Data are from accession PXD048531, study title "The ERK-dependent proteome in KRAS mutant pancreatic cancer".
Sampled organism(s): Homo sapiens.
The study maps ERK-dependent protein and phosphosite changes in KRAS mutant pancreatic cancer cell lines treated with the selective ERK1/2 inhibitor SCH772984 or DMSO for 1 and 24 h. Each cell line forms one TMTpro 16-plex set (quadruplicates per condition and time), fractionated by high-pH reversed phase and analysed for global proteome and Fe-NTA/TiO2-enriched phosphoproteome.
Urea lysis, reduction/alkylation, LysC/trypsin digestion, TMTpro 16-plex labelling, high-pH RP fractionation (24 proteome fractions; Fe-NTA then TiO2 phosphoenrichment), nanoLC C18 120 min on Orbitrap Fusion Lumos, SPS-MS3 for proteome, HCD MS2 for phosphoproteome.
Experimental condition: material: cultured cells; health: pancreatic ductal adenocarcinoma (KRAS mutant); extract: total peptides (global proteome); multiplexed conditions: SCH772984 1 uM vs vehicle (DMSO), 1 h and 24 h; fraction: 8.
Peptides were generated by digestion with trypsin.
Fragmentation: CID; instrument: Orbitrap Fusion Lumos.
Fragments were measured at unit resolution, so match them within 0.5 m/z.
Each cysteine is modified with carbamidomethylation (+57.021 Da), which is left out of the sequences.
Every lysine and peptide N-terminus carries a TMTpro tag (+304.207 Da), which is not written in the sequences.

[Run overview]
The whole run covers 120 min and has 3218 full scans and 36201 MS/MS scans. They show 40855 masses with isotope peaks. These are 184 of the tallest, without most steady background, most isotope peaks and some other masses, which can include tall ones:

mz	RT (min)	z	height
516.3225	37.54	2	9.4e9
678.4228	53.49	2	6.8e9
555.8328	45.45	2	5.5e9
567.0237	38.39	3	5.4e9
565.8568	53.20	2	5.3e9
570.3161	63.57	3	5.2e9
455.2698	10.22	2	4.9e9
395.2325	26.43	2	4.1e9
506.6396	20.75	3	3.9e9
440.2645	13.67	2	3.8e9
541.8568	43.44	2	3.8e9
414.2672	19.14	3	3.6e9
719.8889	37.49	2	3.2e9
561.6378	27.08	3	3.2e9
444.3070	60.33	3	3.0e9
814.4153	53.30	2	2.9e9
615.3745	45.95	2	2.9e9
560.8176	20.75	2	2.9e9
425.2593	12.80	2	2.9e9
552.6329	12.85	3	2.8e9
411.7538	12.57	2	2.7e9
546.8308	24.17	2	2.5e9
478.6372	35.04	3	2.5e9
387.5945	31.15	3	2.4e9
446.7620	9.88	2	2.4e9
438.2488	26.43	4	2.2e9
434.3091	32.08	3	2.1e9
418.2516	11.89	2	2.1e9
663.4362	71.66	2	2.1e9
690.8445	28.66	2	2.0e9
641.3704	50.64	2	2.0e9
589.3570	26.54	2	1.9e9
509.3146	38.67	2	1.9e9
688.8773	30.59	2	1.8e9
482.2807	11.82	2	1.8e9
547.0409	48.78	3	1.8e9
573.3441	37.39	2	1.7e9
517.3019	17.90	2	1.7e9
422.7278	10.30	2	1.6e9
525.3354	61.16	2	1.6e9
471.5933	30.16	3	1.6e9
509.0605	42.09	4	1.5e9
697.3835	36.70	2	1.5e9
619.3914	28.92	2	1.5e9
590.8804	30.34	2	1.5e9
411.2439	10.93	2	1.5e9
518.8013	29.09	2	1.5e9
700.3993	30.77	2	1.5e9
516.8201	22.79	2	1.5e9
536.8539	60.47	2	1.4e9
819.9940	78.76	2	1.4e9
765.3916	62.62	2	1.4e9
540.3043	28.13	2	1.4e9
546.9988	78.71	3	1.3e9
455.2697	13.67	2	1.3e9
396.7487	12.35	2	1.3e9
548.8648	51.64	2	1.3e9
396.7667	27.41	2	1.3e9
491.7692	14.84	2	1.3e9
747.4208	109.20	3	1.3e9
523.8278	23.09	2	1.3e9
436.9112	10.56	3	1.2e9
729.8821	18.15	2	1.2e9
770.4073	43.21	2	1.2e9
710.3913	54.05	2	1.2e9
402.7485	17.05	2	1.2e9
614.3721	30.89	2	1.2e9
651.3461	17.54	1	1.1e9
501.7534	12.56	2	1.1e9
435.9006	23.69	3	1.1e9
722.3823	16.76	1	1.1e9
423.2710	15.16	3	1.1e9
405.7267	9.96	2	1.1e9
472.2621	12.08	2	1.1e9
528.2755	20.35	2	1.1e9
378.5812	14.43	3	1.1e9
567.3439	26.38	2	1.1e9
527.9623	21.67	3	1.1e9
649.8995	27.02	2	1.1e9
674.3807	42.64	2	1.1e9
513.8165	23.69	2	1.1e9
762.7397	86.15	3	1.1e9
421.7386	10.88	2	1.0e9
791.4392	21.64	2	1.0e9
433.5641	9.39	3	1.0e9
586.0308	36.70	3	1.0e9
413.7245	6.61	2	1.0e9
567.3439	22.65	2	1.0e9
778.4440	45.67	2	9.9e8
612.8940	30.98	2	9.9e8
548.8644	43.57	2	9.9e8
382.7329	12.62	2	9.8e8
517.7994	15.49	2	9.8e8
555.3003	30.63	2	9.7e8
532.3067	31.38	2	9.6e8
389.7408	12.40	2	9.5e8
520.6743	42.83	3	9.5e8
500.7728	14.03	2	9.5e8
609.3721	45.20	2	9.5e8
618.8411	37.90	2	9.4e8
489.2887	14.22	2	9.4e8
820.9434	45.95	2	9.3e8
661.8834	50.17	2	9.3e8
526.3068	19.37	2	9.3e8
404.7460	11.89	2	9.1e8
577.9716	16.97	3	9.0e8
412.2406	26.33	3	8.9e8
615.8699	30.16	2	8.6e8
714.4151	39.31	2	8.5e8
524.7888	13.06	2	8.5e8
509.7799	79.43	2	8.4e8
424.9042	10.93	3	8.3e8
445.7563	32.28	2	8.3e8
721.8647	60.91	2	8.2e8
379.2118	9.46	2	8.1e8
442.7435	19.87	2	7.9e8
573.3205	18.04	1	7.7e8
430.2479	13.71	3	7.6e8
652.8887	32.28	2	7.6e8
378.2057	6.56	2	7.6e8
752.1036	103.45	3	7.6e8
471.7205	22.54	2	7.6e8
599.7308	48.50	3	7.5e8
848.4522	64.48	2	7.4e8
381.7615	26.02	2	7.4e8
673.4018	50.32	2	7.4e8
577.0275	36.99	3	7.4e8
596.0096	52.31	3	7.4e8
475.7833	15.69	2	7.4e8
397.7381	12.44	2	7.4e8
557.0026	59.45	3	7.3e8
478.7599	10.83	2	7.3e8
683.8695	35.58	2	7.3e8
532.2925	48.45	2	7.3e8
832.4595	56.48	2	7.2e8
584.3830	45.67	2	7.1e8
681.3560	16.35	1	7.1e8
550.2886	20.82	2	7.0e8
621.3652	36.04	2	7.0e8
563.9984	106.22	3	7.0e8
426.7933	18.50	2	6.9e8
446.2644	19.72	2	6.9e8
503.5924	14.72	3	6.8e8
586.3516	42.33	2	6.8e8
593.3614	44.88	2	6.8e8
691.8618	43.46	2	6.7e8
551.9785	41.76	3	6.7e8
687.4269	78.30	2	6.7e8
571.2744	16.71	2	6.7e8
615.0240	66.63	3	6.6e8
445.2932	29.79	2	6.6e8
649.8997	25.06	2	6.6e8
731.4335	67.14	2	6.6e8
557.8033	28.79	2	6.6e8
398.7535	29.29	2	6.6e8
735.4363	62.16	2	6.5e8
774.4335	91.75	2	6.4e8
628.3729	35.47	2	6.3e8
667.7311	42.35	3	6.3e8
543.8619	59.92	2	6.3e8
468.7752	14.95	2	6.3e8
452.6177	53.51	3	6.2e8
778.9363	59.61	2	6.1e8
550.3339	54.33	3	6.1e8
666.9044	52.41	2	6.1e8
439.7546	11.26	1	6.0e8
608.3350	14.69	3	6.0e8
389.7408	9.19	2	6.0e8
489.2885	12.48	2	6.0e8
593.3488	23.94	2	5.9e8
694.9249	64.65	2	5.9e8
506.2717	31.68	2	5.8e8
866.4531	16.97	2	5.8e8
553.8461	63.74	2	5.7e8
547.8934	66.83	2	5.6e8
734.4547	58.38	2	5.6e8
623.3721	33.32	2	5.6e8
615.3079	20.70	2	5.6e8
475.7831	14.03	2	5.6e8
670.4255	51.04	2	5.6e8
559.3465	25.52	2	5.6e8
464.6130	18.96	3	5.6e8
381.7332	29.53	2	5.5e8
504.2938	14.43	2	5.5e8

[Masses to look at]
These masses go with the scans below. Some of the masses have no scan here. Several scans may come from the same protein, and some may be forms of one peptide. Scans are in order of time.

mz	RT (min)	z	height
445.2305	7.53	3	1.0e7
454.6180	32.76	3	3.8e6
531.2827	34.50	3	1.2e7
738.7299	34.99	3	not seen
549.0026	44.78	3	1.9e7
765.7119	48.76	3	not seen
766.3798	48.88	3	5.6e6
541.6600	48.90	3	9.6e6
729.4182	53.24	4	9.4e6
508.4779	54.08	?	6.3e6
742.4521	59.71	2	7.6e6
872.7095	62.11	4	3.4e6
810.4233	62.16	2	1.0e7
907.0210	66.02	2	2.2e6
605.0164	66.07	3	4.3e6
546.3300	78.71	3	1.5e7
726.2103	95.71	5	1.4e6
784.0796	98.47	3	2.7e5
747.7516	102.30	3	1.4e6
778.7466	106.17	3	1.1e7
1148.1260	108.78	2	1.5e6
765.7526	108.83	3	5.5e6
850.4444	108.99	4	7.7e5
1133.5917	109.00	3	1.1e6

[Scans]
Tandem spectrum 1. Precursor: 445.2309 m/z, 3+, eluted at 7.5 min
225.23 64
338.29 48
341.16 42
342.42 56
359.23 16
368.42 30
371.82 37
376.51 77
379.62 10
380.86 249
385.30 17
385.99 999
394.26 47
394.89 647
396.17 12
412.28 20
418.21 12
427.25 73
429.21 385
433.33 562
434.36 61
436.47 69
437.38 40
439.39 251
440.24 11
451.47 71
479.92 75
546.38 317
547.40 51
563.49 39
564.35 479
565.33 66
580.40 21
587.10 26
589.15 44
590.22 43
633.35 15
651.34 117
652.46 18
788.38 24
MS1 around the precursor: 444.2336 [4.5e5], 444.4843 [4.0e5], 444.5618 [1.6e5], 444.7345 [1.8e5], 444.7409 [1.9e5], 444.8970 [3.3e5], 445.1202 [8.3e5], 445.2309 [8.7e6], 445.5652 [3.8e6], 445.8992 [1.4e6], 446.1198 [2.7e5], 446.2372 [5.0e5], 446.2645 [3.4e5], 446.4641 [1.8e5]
Candidates:
#1 SGDSHLGGGSR (confidence 0.99)
Source protein: Integrator complex subunit 13 (INTS13, Q9NVM9)
What each peak is: 342.42: y7^2+, 385.99: y8^2+, 394.89: b5^2+, 433.33: y5, 439.39: p-18^3+, 451.47: b6^2+, 479.92: b7^2+, 546.38: y6, 547.40: y6 isotope, 564.35: b3, 565.33: b3 isotope, 580.40: b10^2+, 651.34: b4, 652.46: b4 isotope, 788.38: b5

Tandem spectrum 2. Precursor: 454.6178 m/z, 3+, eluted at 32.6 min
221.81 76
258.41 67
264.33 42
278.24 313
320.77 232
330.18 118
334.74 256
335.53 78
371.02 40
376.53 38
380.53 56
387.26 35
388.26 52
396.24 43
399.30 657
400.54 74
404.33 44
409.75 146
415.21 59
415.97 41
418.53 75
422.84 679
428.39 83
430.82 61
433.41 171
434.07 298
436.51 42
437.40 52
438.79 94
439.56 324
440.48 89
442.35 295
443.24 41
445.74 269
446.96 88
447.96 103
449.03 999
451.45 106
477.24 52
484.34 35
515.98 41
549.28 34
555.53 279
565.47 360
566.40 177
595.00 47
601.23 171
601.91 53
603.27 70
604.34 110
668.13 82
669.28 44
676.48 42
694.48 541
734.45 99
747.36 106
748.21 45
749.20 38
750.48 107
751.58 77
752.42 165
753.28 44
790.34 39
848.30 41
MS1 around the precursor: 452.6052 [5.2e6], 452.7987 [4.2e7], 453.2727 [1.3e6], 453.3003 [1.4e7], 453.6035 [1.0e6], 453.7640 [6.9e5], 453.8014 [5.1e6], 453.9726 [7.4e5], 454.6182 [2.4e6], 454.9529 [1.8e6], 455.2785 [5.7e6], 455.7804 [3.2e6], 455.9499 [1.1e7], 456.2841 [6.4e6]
Candidates: unassigned

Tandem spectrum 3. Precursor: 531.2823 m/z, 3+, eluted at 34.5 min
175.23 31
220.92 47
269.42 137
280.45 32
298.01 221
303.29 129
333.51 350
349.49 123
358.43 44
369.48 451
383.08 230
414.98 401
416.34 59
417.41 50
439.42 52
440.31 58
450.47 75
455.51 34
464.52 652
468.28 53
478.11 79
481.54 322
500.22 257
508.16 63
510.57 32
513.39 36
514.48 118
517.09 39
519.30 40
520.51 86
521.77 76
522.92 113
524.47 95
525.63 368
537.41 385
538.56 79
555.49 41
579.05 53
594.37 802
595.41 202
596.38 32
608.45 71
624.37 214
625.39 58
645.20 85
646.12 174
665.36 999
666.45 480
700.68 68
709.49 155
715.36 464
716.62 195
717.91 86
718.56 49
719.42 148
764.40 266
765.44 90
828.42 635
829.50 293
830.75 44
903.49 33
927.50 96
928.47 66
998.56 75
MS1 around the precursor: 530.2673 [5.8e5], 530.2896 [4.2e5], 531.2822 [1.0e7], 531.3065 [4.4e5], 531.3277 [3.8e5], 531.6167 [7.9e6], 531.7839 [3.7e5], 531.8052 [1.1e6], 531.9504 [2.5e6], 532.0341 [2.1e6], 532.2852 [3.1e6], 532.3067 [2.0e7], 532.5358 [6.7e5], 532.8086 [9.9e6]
Candidates:
#1 YSCLVAGPHQR (confidence 0.99)
Source protein: DNA-directed RNA polymerase I subunit RPA43 (POLR1F, Q3B726)
What each peak is: 175.23: y1, 298.01: y5^2+, 303.29: y2, 333.51: y6^2+, 383.08: y7^2+, 439.42: y8^2+, 464.52: b5^2+, 468.28: b1, 500.22: b6^2+, 525.63: p-18^3+, 537.41: y4, 538.56: y4 isotope, 594.37: y5, 595.41: y5 isotope, 645.20: b9^2+, 665.36: y6, 666.45: y6 isotope, 709.49: b10^2+, 715.36: b3, 764.40: y7, 765.44: y7 isotope, 828.42: b4, 829.50: b4 isotope, 927.50: b5, 928.47: b5 isotope, 998.56: b6

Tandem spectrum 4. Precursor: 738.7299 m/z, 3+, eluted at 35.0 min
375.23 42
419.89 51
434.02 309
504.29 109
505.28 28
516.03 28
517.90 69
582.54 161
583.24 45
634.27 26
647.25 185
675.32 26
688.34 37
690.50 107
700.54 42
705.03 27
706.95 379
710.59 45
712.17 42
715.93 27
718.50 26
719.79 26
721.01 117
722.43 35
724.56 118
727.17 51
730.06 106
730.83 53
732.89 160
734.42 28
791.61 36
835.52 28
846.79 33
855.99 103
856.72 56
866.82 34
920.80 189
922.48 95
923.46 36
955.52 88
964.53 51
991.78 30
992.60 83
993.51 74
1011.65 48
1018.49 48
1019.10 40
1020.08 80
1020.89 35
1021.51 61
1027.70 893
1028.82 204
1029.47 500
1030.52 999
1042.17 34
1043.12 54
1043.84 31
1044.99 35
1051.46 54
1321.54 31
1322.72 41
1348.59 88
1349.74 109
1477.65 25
Candidates:
#1 KEPAEESTTEESLR (confidence 0.99)
Source protein: Zinc finger FYVE domain-containing protein 9 (ZFYVE9, O95405)
What each peak is: 375.23: y3, 434.02: b2^2+, 504.29: y4, 505.28: y4 isotope, 582.54: b5^2+, 647.25: b6^2+, 690.50: b7^2+, 732.89: p-18^3+, 734.42: y6, 791.61: b9^2+, 835.52: y7, 855.99: b10^2+, 920.80: b11^2+, 922.48: y8, 923.46: y8 isotope, 1051.46: y9, 1348.59: y12, 1477.65: y13

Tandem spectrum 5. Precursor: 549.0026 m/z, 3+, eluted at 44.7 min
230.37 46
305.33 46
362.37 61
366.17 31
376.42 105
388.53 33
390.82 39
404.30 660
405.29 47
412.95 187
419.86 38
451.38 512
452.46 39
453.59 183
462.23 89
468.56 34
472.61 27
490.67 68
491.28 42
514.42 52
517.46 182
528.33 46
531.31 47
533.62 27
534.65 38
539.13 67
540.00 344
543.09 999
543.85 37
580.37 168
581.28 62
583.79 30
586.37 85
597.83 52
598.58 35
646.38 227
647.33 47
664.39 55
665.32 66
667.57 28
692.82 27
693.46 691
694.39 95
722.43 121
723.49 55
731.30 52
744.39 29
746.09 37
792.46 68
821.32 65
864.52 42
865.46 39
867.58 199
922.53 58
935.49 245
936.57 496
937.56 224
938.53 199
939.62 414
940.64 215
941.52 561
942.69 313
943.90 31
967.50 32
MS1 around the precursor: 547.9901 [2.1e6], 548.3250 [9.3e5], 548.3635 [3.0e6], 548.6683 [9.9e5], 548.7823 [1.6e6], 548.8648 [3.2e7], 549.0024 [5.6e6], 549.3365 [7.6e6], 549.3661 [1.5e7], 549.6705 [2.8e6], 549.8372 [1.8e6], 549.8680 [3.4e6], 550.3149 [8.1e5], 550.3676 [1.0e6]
Candidates:
#1 LPAHTVGDVK (confidence 0.98)
Source protein: Progranulin (GRN, P28799)
What each peak is: 412.95: b5^2+, 451.38: y1, 452.46: y1 isotope, 453.59: b6-18^2+ or y6-17^2+, 462.23: b6^2+ or y6^2+, 543.09: p-18^3+, 586.37: b3, 597.83: b9^2+, 665.32: y3, 722.43: y4, 922.53: y6

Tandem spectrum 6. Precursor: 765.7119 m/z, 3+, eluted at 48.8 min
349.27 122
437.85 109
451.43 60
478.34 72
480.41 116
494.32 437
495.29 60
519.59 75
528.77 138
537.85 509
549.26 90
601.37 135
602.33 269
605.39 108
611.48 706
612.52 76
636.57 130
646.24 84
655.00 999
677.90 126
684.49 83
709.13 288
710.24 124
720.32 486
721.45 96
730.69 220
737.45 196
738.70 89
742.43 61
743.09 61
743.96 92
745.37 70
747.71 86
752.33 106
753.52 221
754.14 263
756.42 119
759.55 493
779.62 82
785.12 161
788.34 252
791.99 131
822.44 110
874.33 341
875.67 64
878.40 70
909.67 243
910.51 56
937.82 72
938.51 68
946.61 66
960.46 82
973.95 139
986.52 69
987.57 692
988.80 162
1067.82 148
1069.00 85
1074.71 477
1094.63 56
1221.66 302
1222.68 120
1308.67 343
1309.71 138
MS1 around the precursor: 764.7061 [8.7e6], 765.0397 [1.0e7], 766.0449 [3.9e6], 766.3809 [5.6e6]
Candidates:
#1 TAQDPGISPSQSLCAESSR (confidence 0.99)
Source protein: Cerebral cavernous malformations 2 protein (CCM2, Q9BSQ5)
What each peak is: 349.27: y3, 478.34: y4, 494.32: b7^2+, 519.59: y9^2+, 537.85: b8^2+, 549.26: y5, 602.33: y11-18^2+, 605.39: b3, 611.48: y11^2+, 655.00: y12^2+, 709.13: y6, 710.24: y6 isotope, 720.32: b4, 721.45: b4 isotope, 737.45: b12^2+, 779.62: y15-18^2+, 785.12: b13-18^2+, 788.34: y15^2+, 822.44: y7, 874.33: b14^2+ or b6, 909.67: b15^2+ or y8, 973.95: b16^2+, 987.57: b7, 1074.71: b8, 1221.66: y11, 1222.68: y11 isotope, 1308.67: y12, 1309.71: y12 isotope

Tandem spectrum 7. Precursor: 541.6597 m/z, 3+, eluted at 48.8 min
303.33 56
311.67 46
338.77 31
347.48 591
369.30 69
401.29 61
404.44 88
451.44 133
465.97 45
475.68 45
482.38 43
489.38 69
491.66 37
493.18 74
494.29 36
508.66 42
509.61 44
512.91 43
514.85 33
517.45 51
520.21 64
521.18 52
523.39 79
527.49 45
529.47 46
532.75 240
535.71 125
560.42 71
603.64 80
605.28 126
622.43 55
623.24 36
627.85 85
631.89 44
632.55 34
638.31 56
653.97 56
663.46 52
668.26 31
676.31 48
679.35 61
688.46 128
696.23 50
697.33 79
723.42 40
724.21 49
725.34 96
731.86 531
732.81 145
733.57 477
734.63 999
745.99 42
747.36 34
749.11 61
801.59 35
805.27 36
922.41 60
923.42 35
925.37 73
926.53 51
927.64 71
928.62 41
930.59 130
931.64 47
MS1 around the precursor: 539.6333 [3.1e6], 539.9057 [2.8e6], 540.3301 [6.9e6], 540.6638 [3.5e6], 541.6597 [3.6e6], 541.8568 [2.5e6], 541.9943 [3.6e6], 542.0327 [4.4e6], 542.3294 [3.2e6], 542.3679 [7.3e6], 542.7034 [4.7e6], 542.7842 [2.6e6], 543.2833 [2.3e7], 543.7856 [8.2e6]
Candidates:
#1 LAAQLEAPRPPR (confidence 0.99)
Source protein: Protein phosphatase Slingshot homolog 3 (SSH3, Q8TE77)
What each peak is: 347.48: y6^2+, 369.30: y3, 489.38: b2, 532.75: y9^2+, 535.71: p-18^3+, 560.42: b3, 603.64: y11^2+, 622.43: y5, 627.85: b9^2+, 688.46: b4, 725.34: b11^2+, 801.59: b5, 930.59: b6, 931.64: b6 isotope

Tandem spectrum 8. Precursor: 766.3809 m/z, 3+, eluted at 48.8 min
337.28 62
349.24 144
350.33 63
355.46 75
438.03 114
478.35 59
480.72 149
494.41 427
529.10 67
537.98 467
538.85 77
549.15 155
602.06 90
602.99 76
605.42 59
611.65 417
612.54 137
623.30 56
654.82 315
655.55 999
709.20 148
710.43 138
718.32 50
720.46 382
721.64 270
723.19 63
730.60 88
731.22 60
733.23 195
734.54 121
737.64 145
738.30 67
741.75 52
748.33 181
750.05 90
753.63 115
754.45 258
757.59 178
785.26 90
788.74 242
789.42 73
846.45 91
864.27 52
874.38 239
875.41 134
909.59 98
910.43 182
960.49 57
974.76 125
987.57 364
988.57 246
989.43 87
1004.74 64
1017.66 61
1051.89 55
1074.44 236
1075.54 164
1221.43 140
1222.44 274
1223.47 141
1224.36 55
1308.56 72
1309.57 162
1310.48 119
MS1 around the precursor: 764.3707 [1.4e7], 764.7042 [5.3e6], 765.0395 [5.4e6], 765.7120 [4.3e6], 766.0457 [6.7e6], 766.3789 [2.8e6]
Candidates:
#1 TAQDPGISPSQSLCAESSR at M+2 (confidence 0.98)
Source protein: Cerebral cavernous malformations 2 protein (CCM2, Q9BSQ5)
What each peak is: 349.24: y3, 478.35: y4, 494.41: b7^2+, 537.98: b8^2+, 549.15: y5, 605.42: b3, 611.65: y11^2+, 654.82: y12^2+, 709.20: y6, 720.46: b4, 737.64: b12^2+, 788.74: y15^2+, 789.42: a5, 874.38: b6, 875.41: b6 isotope, 987.57: b7, 988.57: b7 isotope, 1017.66: b17^2+, 1051.89: b18-18^2+, 1074.44: b8, 1075.54: b8 isotope, 1221.43: y11, 1308.56: y12

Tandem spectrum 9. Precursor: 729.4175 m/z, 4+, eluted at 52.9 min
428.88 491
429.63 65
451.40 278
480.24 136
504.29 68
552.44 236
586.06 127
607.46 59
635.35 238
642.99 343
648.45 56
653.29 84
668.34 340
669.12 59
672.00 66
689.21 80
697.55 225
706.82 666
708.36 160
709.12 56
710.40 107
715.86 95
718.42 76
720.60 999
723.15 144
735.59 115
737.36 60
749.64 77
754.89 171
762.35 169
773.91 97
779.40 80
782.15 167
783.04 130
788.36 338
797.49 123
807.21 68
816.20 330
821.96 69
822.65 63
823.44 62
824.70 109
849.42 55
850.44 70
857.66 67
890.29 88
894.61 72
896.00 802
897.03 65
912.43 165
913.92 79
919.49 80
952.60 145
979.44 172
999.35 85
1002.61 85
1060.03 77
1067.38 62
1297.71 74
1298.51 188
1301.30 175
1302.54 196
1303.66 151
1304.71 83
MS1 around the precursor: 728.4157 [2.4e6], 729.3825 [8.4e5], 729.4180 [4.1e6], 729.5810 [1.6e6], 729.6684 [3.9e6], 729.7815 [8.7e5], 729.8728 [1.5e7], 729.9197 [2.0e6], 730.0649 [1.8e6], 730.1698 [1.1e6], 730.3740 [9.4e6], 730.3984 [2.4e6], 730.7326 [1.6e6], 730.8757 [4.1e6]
Candidates:
#1 KKDPETYEVDSGTTK (confidence 0.99)
Source protein: DNA-directed RNA polymerase I subunit RPA43 (POLR1F, Q3B726)
What each peak is: 451.40: y1, 552.44: y2, 635.35: y3-18 or b8^3+, 642.99: b3^2+, 653.29: y3, 706.82: b10^3+, 710.40: y4, 737.36: b1, 754.89: b12^3+, 779.40: y5-18, 797.49: y5, 816.20: y12^2+, 894.61: y6-18, 912.43: y6, 952.60: b8^2+

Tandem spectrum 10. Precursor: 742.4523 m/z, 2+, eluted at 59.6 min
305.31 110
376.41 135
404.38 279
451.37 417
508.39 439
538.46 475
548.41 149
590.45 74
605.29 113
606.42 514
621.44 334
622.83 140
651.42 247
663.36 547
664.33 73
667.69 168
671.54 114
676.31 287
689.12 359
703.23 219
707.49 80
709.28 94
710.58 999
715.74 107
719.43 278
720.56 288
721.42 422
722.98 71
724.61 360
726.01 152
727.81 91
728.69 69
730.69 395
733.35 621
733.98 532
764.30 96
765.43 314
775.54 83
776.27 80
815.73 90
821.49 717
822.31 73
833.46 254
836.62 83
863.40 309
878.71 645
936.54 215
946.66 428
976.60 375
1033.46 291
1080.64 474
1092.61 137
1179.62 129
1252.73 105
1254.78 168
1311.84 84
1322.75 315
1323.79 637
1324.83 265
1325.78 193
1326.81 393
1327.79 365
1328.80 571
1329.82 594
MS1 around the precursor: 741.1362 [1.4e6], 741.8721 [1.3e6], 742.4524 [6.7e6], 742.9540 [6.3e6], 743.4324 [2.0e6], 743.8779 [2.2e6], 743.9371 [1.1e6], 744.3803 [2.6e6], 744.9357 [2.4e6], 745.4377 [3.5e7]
Candidates:
#1 VSDINISK (confidence 0.99)
Source protein: 1-phosphatidylinositol 4,5-bisphosphate phosphodiesterase epsilon-1 (PLCE1, Q9P212)
What each peak is: 376.41: a1, 404.38: b1, 451.37: y1, 538.46: y2, 606.42: b3, 651.42: y3, 719.43: b4, 733.35: p-18^2+, 765.43: y4, 833.46: b5, 878.71: y5, 946.66: b6, 1080.64: y7

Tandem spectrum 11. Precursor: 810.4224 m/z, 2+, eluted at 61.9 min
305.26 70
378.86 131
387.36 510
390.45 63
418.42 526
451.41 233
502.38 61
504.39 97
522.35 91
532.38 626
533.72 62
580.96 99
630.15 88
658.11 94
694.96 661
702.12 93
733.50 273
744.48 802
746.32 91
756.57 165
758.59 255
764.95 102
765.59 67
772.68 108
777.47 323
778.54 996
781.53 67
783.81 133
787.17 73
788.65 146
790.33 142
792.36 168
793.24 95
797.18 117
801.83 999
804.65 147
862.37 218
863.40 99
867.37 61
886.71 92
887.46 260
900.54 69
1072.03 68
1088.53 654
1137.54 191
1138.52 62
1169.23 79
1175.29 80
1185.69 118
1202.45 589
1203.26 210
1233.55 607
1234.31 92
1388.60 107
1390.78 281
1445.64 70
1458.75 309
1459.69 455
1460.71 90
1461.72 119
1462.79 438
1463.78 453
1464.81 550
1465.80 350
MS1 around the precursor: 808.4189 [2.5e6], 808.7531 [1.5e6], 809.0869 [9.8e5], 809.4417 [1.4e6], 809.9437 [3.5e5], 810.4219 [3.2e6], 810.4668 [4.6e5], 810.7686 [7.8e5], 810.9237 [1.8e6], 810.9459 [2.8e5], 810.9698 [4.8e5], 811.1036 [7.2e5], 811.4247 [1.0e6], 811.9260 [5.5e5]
Candidates:
#1 LNPEECADVLR (confidence 0.99)
Source protein: WD repeat-containing protein 11 (WDR11, Q9BZH6)
What each peak is: 387.36: y3, 390.45: a1, 418.42: b1, 502.38: y4, 504.39: a2, 532.38: b2, 733.50: y6, 758.59: b4, 801.83: p-18^2+, 862.37: y7, 863.40: y7 isotope, 887.46: b5, 1088.53: y9, 1202.45: y10, 1203.26: y10 isotope, 1233.55: b8, 1445.64: b10

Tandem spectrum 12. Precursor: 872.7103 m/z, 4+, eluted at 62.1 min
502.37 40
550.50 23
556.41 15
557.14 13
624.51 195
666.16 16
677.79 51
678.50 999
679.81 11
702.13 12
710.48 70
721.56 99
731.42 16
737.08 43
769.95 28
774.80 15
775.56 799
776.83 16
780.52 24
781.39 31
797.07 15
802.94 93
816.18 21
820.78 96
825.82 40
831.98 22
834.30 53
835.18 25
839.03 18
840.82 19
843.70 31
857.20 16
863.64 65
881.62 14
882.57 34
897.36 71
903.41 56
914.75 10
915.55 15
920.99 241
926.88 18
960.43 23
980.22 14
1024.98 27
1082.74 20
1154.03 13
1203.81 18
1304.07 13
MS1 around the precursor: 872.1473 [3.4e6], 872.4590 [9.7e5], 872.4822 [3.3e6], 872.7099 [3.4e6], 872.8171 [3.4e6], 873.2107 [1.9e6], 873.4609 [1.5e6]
Candidates:
#1 KGGSYTQAASSDSAQGSDVSLTACKV (confidence 0.99)
Source protein: HLA class I histocompatibility antigen, A alpha chain (HLA-A, P04439)
What each peak is: 550.50: y2, 710.48: y3, 737.08: b9^2+, 780.52: b10^2+, 781.39: y4, 820.78: y13^2+, 882.57: y5, 960.43: b14^2+, 1082.74: y7

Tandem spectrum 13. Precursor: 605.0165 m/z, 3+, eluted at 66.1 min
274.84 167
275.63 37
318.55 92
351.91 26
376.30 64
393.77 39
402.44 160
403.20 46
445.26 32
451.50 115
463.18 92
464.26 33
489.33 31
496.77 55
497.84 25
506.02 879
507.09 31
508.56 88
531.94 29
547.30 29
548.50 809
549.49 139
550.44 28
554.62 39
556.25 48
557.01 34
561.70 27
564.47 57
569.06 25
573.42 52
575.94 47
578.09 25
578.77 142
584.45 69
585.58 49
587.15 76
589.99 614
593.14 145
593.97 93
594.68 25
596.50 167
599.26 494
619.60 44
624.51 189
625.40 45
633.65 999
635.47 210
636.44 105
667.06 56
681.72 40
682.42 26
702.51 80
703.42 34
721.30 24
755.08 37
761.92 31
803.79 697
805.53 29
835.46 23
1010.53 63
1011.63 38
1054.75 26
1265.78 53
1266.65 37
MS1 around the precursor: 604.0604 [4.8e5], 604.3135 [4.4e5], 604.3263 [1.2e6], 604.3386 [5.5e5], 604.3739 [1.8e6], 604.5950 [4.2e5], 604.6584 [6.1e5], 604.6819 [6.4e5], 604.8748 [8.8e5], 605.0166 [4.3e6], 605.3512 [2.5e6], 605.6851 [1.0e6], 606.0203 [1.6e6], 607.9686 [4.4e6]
Candidates:
#1 ALNVTPDYSPK (confidence 0.99)
Source protein: Tetratricopeptide repeat protein 5 (TTC5, Q8N0Z6)
What each peak is: 274.84: y2^2+, 318.55: y3^2+, 376.30: b1, 402.44: b5^2+, 451.50: y1, 489.33: b2, 506.02: y6^2+, 508.56: b7^2+, 548.50: y2, 549.49: y2 isotope, 589.99: b8^2+, 599.26: p-18^3+, 624.51: b9-18^2+, 633.65: b9^2+, 635.47: y3, 636.44: y3 isotope, 702.51: b4, 703.42: b4 isotope, 803.79: b5, 1010.53: y6, 1011.63: y6 isotope, 1265.78: b9, 1266.65: b9 isotope

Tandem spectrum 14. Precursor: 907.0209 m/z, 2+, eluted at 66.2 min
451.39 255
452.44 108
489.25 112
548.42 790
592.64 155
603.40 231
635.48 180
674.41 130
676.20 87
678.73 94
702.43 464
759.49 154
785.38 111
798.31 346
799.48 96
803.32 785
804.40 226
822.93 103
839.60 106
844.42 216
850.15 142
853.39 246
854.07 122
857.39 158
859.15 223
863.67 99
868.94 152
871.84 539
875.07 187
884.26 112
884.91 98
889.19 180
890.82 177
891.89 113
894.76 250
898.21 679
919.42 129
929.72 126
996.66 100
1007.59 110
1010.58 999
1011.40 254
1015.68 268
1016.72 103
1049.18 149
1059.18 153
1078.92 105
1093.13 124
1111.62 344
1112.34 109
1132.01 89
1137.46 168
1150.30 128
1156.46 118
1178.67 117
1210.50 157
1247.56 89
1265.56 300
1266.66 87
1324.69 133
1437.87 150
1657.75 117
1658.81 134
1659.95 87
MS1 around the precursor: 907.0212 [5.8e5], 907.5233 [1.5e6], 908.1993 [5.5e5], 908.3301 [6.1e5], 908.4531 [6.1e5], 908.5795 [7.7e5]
The same neutral mass as scan 13, in a different charge state and at about the same time. Recurring here: that scan's b2, b4, b5, b9, y1, y2, y3 and y6.
Candidates:
#1 ALNVTPDYSPK (confidence 0.99)
Source protein: Tetratricopeptide repeat protein 5 (TTC5, Q8N0Z6)
What each peak is: 451.39: y1, 452.44: y1 isotope, 489.25: b2, 548.42: y2, 603.40: b3, 635.48: y3, 674.41: a4, 702.43: b4, 785.38: b5-18, 798.31: y4, 799.48: y4 isotope, 803.32: b5, 804.40: b5 isotope, 898.21: p-18^2+, 1010.58: y6, 1011.40: y6 isotope, 1015.68: b7, 1016.72: b7 isotope, 1111.62: y7, 1178.67: b8, 1210.50: y8, 1247.56: b9-18, 1265.56: b9, 1266.66: b9 isotope, 1324.69: y9, 1437.87: y10

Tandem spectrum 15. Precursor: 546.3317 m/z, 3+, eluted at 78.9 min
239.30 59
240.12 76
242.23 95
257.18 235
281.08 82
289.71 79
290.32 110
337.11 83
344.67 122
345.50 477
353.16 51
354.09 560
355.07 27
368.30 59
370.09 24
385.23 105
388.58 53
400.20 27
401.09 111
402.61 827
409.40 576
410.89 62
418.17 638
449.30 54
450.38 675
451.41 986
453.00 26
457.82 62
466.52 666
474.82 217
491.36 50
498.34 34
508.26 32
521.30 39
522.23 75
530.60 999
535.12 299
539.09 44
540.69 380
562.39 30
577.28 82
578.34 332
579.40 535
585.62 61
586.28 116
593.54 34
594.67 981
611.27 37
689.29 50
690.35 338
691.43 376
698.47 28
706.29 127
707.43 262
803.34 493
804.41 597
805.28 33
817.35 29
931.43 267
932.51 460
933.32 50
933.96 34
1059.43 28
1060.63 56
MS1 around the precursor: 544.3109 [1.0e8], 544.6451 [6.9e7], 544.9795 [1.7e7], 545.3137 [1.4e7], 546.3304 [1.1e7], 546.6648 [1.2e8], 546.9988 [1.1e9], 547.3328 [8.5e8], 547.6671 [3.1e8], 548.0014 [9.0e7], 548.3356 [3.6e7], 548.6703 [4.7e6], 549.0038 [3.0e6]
Candidates: no confident match

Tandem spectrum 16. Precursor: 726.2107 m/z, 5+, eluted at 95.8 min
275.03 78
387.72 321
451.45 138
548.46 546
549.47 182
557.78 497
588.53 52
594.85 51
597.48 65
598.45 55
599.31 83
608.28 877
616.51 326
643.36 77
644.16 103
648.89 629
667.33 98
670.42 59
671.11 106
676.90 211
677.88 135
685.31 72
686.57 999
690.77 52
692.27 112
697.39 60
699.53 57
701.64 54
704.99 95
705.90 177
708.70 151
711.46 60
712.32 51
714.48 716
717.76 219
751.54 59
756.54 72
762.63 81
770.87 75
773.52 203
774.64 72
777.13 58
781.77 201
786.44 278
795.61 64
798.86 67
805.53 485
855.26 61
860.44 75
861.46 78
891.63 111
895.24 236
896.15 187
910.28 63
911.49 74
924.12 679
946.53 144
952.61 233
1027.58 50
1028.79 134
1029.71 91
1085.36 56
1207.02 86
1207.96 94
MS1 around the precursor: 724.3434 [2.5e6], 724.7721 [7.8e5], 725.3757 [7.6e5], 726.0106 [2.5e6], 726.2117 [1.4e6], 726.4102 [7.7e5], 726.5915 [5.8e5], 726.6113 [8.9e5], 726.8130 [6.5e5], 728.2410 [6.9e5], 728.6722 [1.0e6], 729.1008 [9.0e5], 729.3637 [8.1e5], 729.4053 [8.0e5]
Candidates:
#1 GLLAQ[Deamidated]GLRPESPPPAGPLLNGAPAGESPQPK at M+1 (confidence 0.70)
#2 GLLAQGLRPESPPPAGPLLN[Deamidated]GAPAGESPQPK at M+1 (confidence 0.20)
Source protein: Protein Niban 2 (NIBAN2, Q96TA1)
What each peak is, taking the likeliest candidate: 387.72: y4^2+, 451.45: y1, 548.46: y2, 549.47: y2 isotope, 557.78: b8^2+, 588.53: b3, 608.28: y9^2+, 671.11: b10^2+, 714.48: b11^2+, 756.54: y4-17, 773.52: y4, 774.64: y4 isotope, 910.28: y16-18^2+, 924.12: b16^2+, 1207.02: b22^2+

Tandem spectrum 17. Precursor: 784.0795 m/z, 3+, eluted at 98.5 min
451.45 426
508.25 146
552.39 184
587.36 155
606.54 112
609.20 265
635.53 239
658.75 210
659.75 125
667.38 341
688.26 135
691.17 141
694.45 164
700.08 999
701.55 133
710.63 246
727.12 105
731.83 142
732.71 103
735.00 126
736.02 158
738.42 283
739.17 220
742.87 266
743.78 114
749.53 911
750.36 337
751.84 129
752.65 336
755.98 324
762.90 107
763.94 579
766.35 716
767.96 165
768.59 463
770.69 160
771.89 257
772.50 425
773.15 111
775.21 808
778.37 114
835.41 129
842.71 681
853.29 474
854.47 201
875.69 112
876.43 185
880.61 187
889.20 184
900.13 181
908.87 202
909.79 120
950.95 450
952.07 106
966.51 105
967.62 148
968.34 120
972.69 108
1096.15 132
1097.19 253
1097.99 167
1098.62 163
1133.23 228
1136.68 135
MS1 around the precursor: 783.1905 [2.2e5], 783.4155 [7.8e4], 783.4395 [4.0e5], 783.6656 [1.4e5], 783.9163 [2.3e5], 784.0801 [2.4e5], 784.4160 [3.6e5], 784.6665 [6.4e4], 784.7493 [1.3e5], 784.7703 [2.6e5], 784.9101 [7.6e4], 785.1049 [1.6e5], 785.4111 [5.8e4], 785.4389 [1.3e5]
Candidates:
#1 LIAM[Oxidation]YNDGAEVWDTK (confidence 0.90)
Source protein: WD repeat-containing protein 11 (WDR11, Q9BZH6)
What each peak is: 451.45: y1, 552.39: y2, 635.53: b9^2+, 667.38: y3, 700.08: b10^2+, 749.53: b4 or b11^2+, 778.37: p-18^3+, 842.71: b12^2+, 853.29: y4, 854.47: y4 isotope, 900.13: b13^2+, 950.95: b14^2+

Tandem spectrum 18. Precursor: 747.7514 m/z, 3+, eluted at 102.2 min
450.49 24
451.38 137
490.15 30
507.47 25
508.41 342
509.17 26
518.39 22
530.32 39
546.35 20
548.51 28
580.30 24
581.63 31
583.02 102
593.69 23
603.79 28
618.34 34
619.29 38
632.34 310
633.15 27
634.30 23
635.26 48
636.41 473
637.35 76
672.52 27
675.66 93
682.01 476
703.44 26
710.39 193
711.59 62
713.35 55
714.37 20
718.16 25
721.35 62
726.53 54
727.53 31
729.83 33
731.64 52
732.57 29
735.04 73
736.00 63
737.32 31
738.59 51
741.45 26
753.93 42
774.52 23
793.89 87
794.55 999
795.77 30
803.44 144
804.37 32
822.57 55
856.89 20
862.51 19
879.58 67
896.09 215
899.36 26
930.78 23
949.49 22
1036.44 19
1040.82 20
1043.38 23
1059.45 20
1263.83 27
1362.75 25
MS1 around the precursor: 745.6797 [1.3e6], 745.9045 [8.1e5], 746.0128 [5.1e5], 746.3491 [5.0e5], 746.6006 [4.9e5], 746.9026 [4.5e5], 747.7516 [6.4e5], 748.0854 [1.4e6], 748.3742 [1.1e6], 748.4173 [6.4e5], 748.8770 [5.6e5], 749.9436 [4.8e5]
Candidates:
#1 TLQQMEEVVGSVQGK (confidence 0.99)
Source protein: Tetratricopeptide repeat protein 5 (TTC5, Q8N0Z6)
What each peak is: 451.38: y1, 508.41: y2, 583.02: b7^2+, 632.34: b8^2+, 636.41: y3, 637.35: y3 isotope, 682.01: b9^2+, 710.39: b10^2+, 753.93: b11^2+, 794.55: b12-18^2+, 803.44: b12^2+, 822.57: y5, 879.58: y6, 896.09: b14^2+, 1263.83: b8, 1362.75: b9

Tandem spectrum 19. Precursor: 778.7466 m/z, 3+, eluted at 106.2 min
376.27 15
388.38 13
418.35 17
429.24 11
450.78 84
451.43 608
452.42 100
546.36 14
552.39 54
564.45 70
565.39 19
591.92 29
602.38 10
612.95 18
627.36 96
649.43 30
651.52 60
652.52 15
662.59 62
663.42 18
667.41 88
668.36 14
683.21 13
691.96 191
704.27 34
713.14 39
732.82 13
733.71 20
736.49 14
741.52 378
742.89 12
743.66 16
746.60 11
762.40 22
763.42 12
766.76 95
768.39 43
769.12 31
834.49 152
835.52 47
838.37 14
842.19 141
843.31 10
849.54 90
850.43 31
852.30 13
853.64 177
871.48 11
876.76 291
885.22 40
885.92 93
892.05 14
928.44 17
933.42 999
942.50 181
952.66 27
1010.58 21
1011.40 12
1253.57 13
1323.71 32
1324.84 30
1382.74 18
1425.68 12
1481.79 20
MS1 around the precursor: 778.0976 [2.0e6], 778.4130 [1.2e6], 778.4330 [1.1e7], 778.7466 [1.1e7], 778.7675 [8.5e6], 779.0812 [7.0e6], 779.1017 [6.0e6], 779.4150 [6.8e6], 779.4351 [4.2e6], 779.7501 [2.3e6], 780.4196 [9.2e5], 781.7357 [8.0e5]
Compared with scan 17, the neutral mass is about 16.00 Da lighter. The peaks in common include scan 17's y1, y2, y3 and y4. Shifted by that mass, divided by the ion's charge: scan 17's b9^2+ to 627.36, b10^2+ to 691.96, b12^2+ to 834.49, b14^2+ to 942.50.
Candidates:
#1 LIAMYNDGAEVWDTK (confidence 0.99)
Source protein: WD repeat-containing protein 11 (WDR11, Q9BZH6)
What each peak is: 451.43: y1, 452.42: y1 isotope, 552.39: y2, 591.92: b8^2+, 627.36: b9^2+, 649.43: y3-18, 667.41: y3, 668.36: y3 isotope, 691.96: b10^2+, 741.52: b11^2+, 834.49: b12^2+, 853.64: y4, 933.42: b14-18^2+, 942.50: b14^2+, 952.66: y5, 1010.58: b6, 1011.40: b6 isotope

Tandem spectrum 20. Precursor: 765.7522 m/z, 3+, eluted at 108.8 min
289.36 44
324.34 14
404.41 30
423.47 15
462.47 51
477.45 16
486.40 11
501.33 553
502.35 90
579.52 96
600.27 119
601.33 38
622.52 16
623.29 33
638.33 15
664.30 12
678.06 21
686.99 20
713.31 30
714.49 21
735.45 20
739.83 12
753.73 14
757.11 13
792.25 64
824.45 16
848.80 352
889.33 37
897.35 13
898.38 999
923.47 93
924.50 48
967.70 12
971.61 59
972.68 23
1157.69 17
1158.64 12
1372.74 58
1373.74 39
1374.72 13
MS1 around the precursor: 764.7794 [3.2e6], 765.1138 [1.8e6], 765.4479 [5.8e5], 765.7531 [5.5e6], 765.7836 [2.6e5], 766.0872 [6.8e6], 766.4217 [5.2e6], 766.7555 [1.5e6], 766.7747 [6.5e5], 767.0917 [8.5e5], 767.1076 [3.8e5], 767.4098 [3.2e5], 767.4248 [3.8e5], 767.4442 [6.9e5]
Candidates:
#1 VYIGSFWSQPLLVPDNR (confidence 0.99)
Source protein: EH domain-containing protein 2 (EHD2, Q9NZN4)
What each peak is: 289.36: y2, 462.47: y8^2+, 501.33: y4, 502.35: y4 isotope, 579.52: b7^2+, 600.27: y5, 601.33: y5 isotope, 623.29: b8^2+, 678.06: b9-18^2+, 686.99: b9^2+, 713.31: y6, 792.25: b11^2+, 848.80: b12^2+, 889.33: b13-18^2+, 898.38: b13^2+, 923.47: y8, 924.50: y8 isotope, 971.61: b6, 972.68: b6 isotope, 1157.69: b7, 1158.64: b7 isotope, 1372.74: b9, 1373.74: b9 isotope

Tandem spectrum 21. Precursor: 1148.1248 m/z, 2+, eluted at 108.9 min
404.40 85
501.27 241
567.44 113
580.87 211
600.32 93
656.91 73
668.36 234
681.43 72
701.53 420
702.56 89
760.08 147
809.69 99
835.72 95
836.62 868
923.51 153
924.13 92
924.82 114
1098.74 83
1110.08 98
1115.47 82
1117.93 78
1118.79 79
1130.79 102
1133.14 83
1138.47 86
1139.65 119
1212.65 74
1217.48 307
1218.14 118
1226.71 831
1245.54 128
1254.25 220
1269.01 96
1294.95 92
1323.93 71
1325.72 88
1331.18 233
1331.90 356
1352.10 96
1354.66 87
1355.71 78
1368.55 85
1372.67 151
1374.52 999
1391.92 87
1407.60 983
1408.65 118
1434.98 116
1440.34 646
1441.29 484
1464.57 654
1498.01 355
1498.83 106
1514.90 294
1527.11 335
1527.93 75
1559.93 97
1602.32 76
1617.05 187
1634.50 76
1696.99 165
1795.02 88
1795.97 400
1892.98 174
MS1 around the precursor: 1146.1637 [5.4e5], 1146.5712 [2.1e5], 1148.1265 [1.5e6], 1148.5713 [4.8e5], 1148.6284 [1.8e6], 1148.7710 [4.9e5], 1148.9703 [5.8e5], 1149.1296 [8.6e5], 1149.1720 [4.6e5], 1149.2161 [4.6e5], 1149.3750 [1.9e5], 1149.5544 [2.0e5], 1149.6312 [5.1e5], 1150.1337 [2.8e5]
Same neutral mass as scan 20, in a different charge state and at about the same time. Shared peaks include scan 20's b9, y4, y5 and y8.
Candidates:
#1 VYIGSFWSQPLLVPDNR (confidence 0.90)
Source protein: EH domain-containing protein 2 (EHD2, Q9NZN4)
What each peak is: 404.40: b1 or y3, 501.27: y4, 567.44: b2, 600.32: y5, 923.51: y8, 1138.47: y10, 1226.71: b8-18, 1354.66: b9-18, 1372.67: b9, 1795.02: b13

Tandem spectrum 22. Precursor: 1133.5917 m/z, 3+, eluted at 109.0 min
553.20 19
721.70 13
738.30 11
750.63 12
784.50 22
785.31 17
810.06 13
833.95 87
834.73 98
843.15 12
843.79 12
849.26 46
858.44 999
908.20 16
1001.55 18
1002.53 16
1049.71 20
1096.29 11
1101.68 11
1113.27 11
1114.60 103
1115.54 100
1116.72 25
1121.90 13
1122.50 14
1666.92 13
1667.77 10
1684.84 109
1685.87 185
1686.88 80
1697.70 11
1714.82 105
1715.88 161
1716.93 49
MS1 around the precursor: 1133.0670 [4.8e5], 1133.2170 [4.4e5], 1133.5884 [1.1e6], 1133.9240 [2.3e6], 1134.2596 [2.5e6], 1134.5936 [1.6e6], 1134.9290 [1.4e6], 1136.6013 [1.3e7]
Candidates:
#1 YLSWFLPTEGSVPPPLSSSPGGTSPSPPPR (confidence 0.60)
Source protein: Sphingomyelin phosphodiesterase 4 (SMPD4, Q9NXE4), if the peptide is right
What each peak is: 833.95: b12-18^2+, 1001.55: b5, 1114.60: b6, 1684.84: b12, 1714.82: y18

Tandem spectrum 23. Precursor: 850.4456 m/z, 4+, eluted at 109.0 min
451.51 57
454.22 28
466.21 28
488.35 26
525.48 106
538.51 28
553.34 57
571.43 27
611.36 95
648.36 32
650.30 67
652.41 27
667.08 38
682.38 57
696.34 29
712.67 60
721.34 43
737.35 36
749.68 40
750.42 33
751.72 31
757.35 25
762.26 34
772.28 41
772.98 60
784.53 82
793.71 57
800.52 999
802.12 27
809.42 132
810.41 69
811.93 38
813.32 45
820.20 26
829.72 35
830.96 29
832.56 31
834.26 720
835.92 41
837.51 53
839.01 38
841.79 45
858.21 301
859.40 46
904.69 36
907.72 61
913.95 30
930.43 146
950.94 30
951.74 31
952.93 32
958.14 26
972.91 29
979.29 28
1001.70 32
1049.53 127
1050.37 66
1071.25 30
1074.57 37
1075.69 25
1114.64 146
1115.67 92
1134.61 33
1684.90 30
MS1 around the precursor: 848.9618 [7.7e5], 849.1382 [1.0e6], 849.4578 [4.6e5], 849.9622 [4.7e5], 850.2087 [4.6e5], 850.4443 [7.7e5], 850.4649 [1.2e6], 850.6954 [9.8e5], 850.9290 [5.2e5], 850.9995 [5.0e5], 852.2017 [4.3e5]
Candidates:
#1 YLSWFLPTEGSVPPPLSSSPGGTSPSPPPR (confidence 0.90)
Source protein: Sphingomyelin phosphodiesterase 4 (SMPD4, Q9NXE4)
What each peak is: 466.21: y4, 525.48: y11^2+, 737.35: y7, 800.52: y17-18^2+, 809.42: y17^2+, 858.21: y18^2+, 907.72: y19^2+, 950.94: y20^2+, 1001.70: b5, 1049.53: y11, 1050.37: y11 isotope, 1114.64: b6, 1115.67: b6 isotope, 1684.90: b12

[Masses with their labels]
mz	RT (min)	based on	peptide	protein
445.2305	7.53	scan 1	SGDSHLGGGSR	INTS13
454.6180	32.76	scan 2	unassigned	-
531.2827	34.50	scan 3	YSCLVAGPHQR	POLR1F
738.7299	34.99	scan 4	KEPAEESTTEESLR	ZFYVE9
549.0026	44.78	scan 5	LPAHTVGDVK	GRN
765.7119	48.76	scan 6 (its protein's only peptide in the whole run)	TAQDPGISPSQSLCAESSR	CCM2 (rests on one peptide)
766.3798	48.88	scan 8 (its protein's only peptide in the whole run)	TAQDPGISPSQSLCAESSR at M+2	CCM2 (rests on one peptide)
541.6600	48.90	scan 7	LAAQLEAPRPPR	SSH3
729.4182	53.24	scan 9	KKDPETYEVDSGTTK	POLR1F
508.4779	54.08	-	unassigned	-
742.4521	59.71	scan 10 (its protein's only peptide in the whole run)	VSDINISK	PLCE1 (rests on one peptide)
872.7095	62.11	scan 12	KGGSYTQAASSDSAQGSDVSLTACKV	HLA-A
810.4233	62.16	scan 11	LNPEECADVLR	WDR11
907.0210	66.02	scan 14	ALNVTPDYSPK	TTC5
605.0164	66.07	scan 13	ALNVTPDYSPK	TTC5
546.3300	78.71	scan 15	unassigned	-
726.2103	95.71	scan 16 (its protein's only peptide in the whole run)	GLLAQ[Deamidated]GLRPESPPPAGPLLNGAPAGESPQPK at M+1 (uncertain)	NIBAN2 (rests on one peptide)
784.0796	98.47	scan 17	LIAM[Oxidation]YNDGAEVWDTK	WDR11
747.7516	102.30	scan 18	TLQQMEEVVGSVQGK	TTC5
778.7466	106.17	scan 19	LIAMYNDGAEVWDTK	WDR11
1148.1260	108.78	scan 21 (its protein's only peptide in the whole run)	VYIGSFWSQPLLVPDNR	EHD2 (rests on one peptide)
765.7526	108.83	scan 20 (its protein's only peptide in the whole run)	VYIGSFWSQPLLVPDNR	EHD2 (rests on one peptide)
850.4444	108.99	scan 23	YLSWFLPTEGSVPPPLSSSPGGTSPSPPPR	SMPD4
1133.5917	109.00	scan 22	YLSWFLPTEGSVPPPLSSSPGGTSPSPPPR (uncertain)	SMPD4, if the peptide is right

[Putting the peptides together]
- Scans 3 and 9: 2 peptides of DNA-directed RNA polymerase I subunit RPA43 (POLR1F, Q3B726). These scans cover residues 45-55 and 232-246 of its 338 residues.
- Scans 11, 17 and 19: 2 peptides of WD repeat-containing protein 11 (WDR11, Q9BZH6). These scans cover residues 766-780 and 1100-1110 of its 1224 residues.
- Scans 13, 14 and 18: 2 peptides of Tetratricopeptide repeat protein 5 (TTC5, Q8N0Z6). These scans cover residues 53-67 and 77-87 of its 440 residues.